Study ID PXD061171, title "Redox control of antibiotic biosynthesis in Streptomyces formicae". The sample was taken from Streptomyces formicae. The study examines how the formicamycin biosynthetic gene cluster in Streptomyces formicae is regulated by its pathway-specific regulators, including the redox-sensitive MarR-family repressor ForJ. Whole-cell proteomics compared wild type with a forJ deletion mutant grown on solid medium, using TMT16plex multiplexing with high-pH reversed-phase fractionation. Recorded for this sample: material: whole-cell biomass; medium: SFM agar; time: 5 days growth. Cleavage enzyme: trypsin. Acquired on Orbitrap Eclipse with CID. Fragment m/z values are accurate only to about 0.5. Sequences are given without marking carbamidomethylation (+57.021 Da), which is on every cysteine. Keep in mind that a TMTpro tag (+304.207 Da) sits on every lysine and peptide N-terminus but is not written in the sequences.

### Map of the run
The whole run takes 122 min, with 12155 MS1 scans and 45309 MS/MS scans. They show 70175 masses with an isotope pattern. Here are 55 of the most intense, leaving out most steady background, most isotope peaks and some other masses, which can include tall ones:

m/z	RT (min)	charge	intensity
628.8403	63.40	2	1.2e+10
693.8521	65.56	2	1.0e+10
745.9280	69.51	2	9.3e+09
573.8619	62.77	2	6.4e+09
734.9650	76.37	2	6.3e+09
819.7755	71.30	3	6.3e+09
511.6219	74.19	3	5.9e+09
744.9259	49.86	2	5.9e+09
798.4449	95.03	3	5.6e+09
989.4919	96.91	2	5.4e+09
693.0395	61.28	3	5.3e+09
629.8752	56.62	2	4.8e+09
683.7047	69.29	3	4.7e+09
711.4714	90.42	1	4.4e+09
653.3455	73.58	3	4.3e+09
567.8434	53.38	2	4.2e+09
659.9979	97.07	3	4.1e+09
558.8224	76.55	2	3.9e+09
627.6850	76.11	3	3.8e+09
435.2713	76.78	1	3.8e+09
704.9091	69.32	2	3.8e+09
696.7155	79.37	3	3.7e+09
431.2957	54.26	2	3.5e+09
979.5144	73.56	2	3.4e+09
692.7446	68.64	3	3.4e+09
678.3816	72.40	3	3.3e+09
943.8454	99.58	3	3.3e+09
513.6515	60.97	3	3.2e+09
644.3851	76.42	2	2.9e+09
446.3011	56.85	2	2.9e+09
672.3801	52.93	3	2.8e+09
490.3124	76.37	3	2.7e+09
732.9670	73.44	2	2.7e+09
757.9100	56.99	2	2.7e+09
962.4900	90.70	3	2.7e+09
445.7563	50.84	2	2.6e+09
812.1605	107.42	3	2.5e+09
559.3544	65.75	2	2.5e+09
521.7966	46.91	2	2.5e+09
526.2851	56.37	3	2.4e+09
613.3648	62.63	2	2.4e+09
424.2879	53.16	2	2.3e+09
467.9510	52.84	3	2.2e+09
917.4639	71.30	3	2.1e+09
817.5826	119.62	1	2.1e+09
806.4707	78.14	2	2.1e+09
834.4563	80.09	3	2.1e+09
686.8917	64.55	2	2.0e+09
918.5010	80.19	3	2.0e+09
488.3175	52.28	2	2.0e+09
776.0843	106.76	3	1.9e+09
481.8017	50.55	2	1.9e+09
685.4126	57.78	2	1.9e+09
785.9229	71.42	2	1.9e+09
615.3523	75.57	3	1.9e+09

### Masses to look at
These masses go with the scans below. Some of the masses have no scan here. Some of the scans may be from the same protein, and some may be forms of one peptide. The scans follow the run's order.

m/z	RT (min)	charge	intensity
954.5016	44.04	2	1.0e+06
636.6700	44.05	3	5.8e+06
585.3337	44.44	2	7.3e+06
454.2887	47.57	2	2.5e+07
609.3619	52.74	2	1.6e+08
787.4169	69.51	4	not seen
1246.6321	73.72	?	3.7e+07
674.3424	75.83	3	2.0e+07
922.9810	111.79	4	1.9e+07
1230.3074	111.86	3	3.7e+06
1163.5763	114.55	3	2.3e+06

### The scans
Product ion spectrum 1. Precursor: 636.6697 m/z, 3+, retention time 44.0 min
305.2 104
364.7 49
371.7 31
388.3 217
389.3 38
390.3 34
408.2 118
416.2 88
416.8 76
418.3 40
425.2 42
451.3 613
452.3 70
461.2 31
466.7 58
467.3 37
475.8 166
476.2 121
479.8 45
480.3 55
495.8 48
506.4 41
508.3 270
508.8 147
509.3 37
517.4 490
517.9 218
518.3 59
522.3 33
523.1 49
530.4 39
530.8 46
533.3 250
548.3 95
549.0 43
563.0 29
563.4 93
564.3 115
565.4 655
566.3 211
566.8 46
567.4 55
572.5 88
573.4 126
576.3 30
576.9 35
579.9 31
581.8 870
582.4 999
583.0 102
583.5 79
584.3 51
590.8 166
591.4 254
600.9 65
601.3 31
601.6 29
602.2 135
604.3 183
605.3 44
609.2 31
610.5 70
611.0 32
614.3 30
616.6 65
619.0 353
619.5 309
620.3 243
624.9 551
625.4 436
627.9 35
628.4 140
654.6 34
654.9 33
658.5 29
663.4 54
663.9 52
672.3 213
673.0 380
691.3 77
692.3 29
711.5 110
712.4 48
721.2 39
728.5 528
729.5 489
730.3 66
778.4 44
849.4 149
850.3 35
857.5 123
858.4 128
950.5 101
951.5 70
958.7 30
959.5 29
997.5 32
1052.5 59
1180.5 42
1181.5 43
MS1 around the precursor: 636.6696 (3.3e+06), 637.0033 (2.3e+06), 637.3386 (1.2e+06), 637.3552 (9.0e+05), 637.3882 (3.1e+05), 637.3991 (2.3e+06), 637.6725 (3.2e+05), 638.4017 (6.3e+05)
Interpretation: GGNASSATTEYNK, 0.99
Fragment ions: 416.2: b7-H2O++, 425.2: b7++, 451.3: y1, 452.3: y1 isotope, 475.8: b8++, 517.4: b9-H2O++, 530.4: y6++, 533.3: b3, 548.3: y2-NH3, 565.4: y2, 566.3: y2 isotope, 581.8: b10-H2O++, 590.8: b10++, 604.3: b4, 605.3: b4 isotope, 672.3: b11++, 691.3: b5, 692.3: b5 isotope, 711.5: y3-NH3, 712.4: y3-NH3 isotope, 728.5: y3, 778.4: b6, 849.4: b7, 850.3: b7 isotope, 857.5: y4, 950.5: b8, 951.5: b8 isotope, 1180.5: b10

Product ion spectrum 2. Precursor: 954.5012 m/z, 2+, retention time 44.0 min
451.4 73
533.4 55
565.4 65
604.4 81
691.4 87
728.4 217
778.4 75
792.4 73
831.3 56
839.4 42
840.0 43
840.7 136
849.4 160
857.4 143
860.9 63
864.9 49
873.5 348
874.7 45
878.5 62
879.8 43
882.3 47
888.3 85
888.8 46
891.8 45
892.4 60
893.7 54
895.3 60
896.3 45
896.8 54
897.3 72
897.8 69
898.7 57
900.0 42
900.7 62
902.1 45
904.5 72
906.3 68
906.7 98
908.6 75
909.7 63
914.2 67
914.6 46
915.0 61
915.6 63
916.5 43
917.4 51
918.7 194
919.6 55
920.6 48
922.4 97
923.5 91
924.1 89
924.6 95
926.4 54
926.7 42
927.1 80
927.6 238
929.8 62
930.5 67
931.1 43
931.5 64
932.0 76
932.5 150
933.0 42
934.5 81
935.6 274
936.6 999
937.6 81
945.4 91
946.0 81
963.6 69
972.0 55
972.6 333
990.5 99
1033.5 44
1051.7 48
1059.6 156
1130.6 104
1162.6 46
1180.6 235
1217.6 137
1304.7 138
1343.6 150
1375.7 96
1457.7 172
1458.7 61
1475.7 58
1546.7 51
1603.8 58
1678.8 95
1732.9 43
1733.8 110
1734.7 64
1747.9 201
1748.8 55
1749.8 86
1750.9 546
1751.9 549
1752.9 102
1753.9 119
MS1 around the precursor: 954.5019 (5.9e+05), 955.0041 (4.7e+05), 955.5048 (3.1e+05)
Same neutral mass as scan 1, in a different charge state and at about the same time. Shared peaks include scan 1's b5, b6, b7, b10, y1, y2, y3 and y4.
Interpretation: GGNASSATTEYNK, 0.99
Fragment ions: 451.4: y1, 533.4: b3, 565.4: y2, 604.4: b4, 691.4: b5, 728.4: y3, 778.4: b6, 839.4: y4-H2O, 849.4: b7, 857.4: y4, 932.5: b8-H2O, 945.4: p-H2O++, 1033.5: b9-H2O, 1051.7: b9, 1059.6: y6, 1130.6: y7, 1162.6: b10-H2O, 1180.6: b10, 1217.6: y8, 1304.7: y9, 1343.6: b11, 1375.7: y10, 1457.7: b12, 1458.7: b12 isotope, 1546.7: y12

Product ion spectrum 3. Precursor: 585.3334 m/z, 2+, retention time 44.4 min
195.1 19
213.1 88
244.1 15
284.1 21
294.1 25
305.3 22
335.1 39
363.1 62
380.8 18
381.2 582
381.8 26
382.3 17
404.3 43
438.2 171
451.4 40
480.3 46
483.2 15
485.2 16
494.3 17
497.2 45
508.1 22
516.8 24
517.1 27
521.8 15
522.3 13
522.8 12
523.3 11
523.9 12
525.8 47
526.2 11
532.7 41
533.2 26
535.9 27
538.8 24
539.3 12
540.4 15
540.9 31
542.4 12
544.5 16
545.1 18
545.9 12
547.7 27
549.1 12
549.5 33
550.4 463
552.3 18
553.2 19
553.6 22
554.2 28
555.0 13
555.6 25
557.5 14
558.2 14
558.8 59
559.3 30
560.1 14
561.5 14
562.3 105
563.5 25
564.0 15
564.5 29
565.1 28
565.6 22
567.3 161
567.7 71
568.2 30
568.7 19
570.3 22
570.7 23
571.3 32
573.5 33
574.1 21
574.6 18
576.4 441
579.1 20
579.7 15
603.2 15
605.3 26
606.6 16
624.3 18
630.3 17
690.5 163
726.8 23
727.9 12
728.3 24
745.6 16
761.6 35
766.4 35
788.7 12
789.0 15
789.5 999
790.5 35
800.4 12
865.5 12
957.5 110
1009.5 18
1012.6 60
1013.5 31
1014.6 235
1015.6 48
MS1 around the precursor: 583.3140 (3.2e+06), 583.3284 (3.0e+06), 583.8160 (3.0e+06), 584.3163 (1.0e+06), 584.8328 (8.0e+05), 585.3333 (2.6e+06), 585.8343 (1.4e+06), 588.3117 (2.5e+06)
Interpretation: VSAQVPAGH, 0.99
Fragment ions: 213.1: y2, 284.1: y3, 381.2: y4, 404.3: b1, 480.3: y5, 562.3: b3, 563.5: b3 isotope, 576.4: p-H2O++, 690.5: b4, 766.4: y8, 789.5: b5, 790.5: b5 isotope, 957.5: b7, 1014.6: b8, 1015.6: b8 isotope

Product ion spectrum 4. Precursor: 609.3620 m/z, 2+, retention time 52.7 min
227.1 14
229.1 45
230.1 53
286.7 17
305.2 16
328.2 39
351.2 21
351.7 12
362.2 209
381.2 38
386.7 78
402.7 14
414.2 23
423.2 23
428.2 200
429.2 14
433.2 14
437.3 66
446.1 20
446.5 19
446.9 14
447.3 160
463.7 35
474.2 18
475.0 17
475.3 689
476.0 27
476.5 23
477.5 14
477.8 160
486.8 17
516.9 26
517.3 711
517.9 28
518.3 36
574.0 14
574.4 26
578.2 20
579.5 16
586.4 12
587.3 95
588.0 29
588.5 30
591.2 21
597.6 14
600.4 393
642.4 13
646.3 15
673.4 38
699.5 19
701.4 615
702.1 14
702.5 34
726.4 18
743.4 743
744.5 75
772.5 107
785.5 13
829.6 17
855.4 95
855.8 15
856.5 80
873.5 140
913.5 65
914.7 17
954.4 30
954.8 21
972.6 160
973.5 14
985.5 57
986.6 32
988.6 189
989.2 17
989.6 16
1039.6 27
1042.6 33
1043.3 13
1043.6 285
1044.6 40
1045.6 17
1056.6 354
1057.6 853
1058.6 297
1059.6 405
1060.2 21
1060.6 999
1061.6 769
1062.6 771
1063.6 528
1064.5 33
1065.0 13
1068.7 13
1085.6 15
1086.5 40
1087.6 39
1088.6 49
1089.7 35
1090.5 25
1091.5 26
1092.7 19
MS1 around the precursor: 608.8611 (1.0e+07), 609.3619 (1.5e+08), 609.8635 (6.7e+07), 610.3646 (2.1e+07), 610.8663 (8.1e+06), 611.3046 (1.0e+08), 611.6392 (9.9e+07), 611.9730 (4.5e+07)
Interpretation: GIPEATVAR, 0.99
Fragment ions: 229.1: y2-NH3, 328.2: y3-NH3, 362.2: b1, 428.2: y4-H2O, 447.3: a2, 475.3: b2, 517.3: y5, 600.4: p-H2O++, 673.4: a4, 701.4: b4, 743.4: y7, 772.5: b5, 855.4: b6-H2O, 856.5: y8, 873.5: b6, 972.6: b7, 973.5: b7 isotope, 1043.6: b8, 1044.6: b8 isotope

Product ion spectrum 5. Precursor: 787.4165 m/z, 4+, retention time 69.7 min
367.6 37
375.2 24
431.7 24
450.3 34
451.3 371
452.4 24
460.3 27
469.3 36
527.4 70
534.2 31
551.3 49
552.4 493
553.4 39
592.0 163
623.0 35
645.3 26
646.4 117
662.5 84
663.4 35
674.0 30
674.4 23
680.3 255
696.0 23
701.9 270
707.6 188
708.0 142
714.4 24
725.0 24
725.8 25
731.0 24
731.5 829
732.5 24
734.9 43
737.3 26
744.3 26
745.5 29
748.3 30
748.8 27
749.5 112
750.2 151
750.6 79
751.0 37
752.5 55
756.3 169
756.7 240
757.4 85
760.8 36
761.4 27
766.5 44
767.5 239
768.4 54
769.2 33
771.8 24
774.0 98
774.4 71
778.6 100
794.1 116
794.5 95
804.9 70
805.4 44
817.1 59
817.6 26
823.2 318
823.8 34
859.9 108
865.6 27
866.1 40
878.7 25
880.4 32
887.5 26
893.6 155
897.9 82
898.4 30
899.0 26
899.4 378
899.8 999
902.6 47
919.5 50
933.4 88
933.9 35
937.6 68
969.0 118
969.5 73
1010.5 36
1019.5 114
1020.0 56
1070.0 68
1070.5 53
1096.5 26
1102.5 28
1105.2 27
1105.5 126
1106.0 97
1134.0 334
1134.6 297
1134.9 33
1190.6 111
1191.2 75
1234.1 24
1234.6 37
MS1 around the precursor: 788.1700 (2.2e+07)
Interpretation: TGRDGYVEPSEIGEAATTAGLSQTK, 0.99
Fragment ions: 451.3: y1, 452.4: y1 isotope, 552.4: y2, 553.4: y2 isotope, 592.0: b8++, 662.5: y3-H2O, 680.3: y3, 749.5: y4-H2O, 767.5: y4, 768.4: y4 isotope, 897.9: b14++, 933.4: b15++, 969.0: b16++, 1019.5: b17++, 1105.5: b19++, 1134.0: b20++, 1190.6: b21++

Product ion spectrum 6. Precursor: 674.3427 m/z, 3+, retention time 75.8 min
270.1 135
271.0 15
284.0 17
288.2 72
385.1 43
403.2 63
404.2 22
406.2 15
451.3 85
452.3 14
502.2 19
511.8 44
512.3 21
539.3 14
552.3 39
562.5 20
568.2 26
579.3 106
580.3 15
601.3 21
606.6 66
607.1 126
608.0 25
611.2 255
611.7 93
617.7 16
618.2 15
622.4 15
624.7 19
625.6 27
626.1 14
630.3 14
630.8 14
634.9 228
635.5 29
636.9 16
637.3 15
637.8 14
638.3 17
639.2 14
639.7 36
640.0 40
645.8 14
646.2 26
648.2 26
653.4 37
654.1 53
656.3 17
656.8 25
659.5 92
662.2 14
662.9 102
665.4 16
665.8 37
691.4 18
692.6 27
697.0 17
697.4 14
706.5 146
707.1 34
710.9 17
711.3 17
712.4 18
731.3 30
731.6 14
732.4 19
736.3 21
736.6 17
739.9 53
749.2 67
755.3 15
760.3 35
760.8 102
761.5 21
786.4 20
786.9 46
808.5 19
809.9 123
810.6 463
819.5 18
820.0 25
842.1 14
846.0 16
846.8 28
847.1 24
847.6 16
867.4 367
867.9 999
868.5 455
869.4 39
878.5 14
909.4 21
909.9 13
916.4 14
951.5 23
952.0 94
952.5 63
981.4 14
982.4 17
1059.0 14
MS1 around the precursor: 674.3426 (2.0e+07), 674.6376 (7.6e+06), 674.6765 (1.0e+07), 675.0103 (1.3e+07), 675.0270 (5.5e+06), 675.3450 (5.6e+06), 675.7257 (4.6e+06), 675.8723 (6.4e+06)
Interpretation: TPPMPGHPDWVVDPAT, 0.99
Fragment ions: 270.1: y3-H2O, 288.2: y3, 385.1: y4-H2O, 403.2: y4, 404.2: y4 isotope, 601.3: y6, 731.3: b4, 760.8: b11++, 809.9: b12++, 867.9: b13++, 952.0: b15++

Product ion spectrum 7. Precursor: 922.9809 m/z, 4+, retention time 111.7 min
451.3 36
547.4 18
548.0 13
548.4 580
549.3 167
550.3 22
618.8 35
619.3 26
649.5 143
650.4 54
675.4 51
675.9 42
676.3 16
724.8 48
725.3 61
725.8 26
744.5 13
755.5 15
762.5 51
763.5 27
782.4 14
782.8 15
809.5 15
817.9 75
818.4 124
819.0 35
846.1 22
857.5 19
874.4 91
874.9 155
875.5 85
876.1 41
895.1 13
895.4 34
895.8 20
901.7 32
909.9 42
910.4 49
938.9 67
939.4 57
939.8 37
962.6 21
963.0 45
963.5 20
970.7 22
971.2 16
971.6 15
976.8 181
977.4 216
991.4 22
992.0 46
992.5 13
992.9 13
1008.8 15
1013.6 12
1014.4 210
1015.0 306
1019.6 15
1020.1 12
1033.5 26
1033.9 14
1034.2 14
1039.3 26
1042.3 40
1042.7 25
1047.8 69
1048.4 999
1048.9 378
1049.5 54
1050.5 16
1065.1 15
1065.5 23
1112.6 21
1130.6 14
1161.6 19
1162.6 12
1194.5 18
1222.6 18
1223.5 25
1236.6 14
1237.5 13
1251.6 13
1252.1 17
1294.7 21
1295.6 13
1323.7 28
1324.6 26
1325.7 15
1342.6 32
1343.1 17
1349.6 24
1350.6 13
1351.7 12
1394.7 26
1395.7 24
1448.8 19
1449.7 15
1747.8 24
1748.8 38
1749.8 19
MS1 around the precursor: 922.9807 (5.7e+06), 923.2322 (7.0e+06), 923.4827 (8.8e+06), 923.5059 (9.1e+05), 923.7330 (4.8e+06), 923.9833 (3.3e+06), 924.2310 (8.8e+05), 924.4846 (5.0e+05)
Interpretation: EDDGDLTDALVDAIAYM(+15.99)EEGGSILLLTPK, 0.90
Fragment ions: 451.3: y1, 548.4: y2, 649.5: y3, 650.4: y3 isotope, 762.5: y4, 763.5: y4 isotope, 818.4: b5-H2O, 874.9: b14++, 909.9: b15++, 962.6: y15-H2O++, 970.7: y6-H2O, 991.4: b16++, 1294.7: b22++, 1349.6: b10, 1350.6: b10 isotope, 1747.8: b14

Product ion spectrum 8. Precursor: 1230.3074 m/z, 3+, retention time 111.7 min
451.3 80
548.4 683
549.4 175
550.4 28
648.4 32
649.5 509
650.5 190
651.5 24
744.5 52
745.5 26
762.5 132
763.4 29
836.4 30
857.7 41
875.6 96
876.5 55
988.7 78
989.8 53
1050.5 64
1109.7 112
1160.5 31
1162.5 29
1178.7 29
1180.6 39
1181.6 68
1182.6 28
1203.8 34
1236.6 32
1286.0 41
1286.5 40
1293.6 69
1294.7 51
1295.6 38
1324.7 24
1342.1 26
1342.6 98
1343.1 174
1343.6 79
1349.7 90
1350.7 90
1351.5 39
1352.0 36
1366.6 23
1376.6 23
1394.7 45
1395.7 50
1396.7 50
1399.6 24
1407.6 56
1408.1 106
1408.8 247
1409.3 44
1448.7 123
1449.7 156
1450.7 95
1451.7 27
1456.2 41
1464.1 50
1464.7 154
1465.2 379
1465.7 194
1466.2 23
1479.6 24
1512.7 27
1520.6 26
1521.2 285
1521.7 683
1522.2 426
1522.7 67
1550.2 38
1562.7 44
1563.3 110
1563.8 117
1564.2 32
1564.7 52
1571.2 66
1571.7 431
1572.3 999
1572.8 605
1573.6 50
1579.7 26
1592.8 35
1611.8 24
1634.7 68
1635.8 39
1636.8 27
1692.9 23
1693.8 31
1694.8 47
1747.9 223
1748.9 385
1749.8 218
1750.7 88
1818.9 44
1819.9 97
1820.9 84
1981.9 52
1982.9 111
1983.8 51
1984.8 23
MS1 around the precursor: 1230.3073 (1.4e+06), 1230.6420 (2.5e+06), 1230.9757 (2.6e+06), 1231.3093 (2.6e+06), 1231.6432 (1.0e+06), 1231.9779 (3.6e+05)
The same neutral mass as scan 7, at another charge and at about the same time. Recurring here: that scan's b10, b14, y1, y2, y3 and y4.
Interpretation: EDDGDLTDALVDAIAYM(+15.99)EEGGSILLLTPK, 0.99
Fragment ions: 451.3: y1, 548.4: y2, 549.4: y2 isotope, 649.5: y3, 650.5: y3 isotope, 744.5: y4-H2O, 762.5: y4, 763.4: y4 isotope, 836.4: b5, 857.7: y5-H2O, 875.6: y5, 876.5: y5 isotope, 988.7: y6, 989.8: y6 isotope, 1050.5: b7, 1236.6: b9, 1342.6: b23-H2O++ or b23-NH3++, 1349.7: b10, 1408.1: b24++, 1448.7: b11, 1464.7: b25++, 1521.2: b26++, 1563.8: b12, 1571.7: b27++, 1634.7: b13, 1635.8: b13 isotope, 1747.9: b14, 1818.9: b15, 1981.9: b16

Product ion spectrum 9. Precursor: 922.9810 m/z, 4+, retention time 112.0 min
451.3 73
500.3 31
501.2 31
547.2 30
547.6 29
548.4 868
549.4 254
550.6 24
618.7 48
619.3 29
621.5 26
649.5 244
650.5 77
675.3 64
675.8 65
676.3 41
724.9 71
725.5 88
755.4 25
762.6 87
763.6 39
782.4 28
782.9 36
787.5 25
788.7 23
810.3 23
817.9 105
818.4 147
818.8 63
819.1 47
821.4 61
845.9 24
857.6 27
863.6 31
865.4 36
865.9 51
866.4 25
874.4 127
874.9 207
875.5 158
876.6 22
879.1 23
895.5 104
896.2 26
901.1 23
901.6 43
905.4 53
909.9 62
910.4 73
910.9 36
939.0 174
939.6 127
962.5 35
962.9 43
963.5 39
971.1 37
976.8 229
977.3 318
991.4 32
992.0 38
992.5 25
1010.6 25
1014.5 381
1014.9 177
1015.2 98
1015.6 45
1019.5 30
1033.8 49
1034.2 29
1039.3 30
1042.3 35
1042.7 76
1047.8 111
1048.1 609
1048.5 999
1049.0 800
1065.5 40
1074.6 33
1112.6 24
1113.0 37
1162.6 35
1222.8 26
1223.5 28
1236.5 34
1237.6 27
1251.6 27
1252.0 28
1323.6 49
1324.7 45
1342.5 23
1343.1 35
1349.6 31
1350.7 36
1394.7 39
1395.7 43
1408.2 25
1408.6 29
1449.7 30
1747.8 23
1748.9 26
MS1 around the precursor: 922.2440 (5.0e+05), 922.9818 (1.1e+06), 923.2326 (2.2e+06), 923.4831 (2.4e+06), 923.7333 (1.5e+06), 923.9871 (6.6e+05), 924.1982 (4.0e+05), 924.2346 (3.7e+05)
Same precursor as scan 7 and at about the same time. The peaks in common include scan 7's b10, b14, b14++, y1, y2, y3 and y4.
Interpretation: EDDGDLTDALVDAIAYM(+15.99)EEGGSILLLTPK, 0.90
Fragment ions: 451.3: y1, 548.4: y2, 649.5: y3, 650.5: y3 isotope, 762.6: y4, 763.6: y4 isotope, 817.9: b13++, 818.4: b5-H2O, 857.6: y5-H2O, 874.9: b14++, 875.5: y5, 876.6: y5 isotope, 1236.5: b9, 1237.6: b9 isotope, 1349.6: b10, 1747.8: b14, 1748.9: b14 isotope

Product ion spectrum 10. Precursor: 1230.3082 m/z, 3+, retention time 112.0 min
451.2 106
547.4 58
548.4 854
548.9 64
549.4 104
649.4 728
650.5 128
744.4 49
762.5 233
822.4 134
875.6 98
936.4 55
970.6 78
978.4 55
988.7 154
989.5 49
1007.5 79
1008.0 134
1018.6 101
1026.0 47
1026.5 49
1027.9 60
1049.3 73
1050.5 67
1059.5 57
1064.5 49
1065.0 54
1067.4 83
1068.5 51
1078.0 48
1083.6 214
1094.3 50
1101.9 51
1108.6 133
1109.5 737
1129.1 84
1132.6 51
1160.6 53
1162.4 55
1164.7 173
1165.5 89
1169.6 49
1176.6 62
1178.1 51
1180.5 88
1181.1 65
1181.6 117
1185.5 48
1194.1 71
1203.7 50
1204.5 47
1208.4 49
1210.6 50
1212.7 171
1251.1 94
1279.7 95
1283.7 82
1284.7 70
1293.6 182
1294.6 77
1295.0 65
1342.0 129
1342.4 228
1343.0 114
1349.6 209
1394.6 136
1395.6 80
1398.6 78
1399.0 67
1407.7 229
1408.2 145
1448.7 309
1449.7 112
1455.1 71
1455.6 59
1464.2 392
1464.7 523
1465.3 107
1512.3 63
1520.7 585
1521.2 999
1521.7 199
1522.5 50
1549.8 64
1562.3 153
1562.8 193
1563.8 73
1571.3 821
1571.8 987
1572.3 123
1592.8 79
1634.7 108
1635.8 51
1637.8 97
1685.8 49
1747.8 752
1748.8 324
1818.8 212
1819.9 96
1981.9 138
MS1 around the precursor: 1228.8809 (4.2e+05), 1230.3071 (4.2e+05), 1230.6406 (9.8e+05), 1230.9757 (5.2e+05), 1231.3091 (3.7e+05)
The same precursor as scan 8 and at about the same time. Shared peaks include scan 8's b25++, b26++, y1, y2, y3, y4, y5 and y6.
Interpretation: EDDGDLTDALVDAIAYM(+15.99)EEGGSILLLTPK, 0.99
Fragment ions: 451.2: y1, 548.4: y2, 649.4: y3, 650.5: y3 isotope, 744.4: y4-H2O, 762.5: y4, 875.6: y5, 970.6: y6-H2O, 988.7: y6, 989.5: y6 isotope, 1065.0: b17++, 1101.9: y7, 1194.1: b19++, 1251.1: b21++, 1349.6: b10, 1407.7: b24++, 1448.7: b11, 1449.7: b11 isotope, 1464.2: b25++, 1521.2: b26++, 1571.3: b27++ or y27++, 1634.7: b13, 1635.8: b13 isotope, 1747.8: b14, 1748.8: b14 isotope, 1818.8: b15, 1819.9: b15 isotope, 1981.9: b16

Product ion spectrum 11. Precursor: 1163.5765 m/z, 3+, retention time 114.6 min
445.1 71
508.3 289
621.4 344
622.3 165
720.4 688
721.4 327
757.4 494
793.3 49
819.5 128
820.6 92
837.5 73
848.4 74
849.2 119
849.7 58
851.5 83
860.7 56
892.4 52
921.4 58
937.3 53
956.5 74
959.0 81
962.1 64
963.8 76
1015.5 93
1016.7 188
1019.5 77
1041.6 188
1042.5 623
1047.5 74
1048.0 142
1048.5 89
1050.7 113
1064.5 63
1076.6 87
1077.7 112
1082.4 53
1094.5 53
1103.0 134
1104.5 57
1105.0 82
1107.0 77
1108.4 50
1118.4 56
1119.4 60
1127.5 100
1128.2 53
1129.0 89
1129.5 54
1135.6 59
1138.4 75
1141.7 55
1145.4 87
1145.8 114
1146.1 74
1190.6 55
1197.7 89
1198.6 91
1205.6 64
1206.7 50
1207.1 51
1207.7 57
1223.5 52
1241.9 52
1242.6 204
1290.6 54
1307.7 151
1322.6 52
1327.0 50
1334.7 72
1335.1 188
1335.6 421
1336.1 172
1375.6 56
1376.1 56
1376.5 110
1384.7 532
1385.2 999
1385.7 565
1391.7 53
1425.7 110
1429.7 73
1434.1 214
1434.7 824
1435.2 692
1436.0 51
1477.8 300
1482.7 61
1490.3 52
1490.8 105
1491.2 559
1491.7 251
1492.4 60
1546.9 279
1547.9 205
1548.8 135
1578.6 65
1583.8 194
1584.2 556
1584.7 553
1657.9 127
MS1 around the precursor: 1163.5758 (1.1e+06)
Interpretation: EAIEQATGTELVDEEYDDVADAVVLWFR picked at isotope +1, 0.90
Fragment ions: 508.3: y3, 621.4: y4, 622.3: y4 isotope, 720.4: y5, 721.4: y5 isotope, 819.5: y6, 849.7: y14++, 1047.5: b7, 1076.6: y9, 1077.7: y18++, 1197.7: b19-H2O++, 1205.6: b9, 1242.6: b20++, 1334.7: b10, 1335.6: b22++, 1384.7: b23++, 1429.7: b11-H2O, 1434.7: b24++, 1490.8: b25++, 1546.9: b12, 1547.9: b12 isotope, 1584.2: b26++

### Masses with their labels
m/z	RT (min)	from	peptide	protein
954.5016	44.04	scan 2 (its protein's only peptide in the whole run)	GGNASSATTEYNK	Peptidoglycan bound protein (LPXTG motif) (A0A291QL68) (rests on one peptide)
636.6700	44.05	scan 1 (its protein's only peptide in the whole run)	GGNASSATTEYNK	Peptidoglycan bound protein (LPXTG motif) (A0A291QL68) (rests on one peptide)
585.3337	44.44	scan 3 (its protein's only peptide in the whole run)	VSAQVPAGH	Transcriptional regulator, MarR family (A0A291QJE4) (rests on one peptide)
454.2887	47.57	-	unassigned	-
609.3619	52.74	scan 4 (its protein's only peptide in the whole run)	GIPEATVAR	rex (rests on one peptide)
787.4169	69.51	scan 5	TGRDGYVEPSEIGEAATTAGLSQTK	DUF3052 domain-containing protein (A0A291Q7R5)
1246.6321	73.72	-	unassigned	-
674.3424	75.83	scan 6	TPPMPGHPDWVVDPAT	Aminopeptidase N (A0A291Q3X4)
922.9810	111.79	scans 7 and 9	EDDGDLTDALVDAIAYM(+15.99)EEGGSILLLTPK	DUF3052 domain-containing protein (A0A291Q7R5)
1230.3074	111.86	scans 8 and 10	EDDGDLTDALVDAIAYM(+15.99)EEGGSILLLTPK	DUF3052 domain-containing protein (A0A291Q7R5)
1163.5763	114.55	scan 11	EAIEQATGTELVDEEYDDVADAVVLWFR picked at isotope +1	DUF3052 domain-containing protein (A0A291Q7R5)

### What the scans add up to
- Scans 5, 7, 8, 9, 10 and 11: 3 peptides of DUF3052 domain-containing protein (KY5_2446c, A0A291Q7R5). These scans cover residues 39-120 of its 143 residues.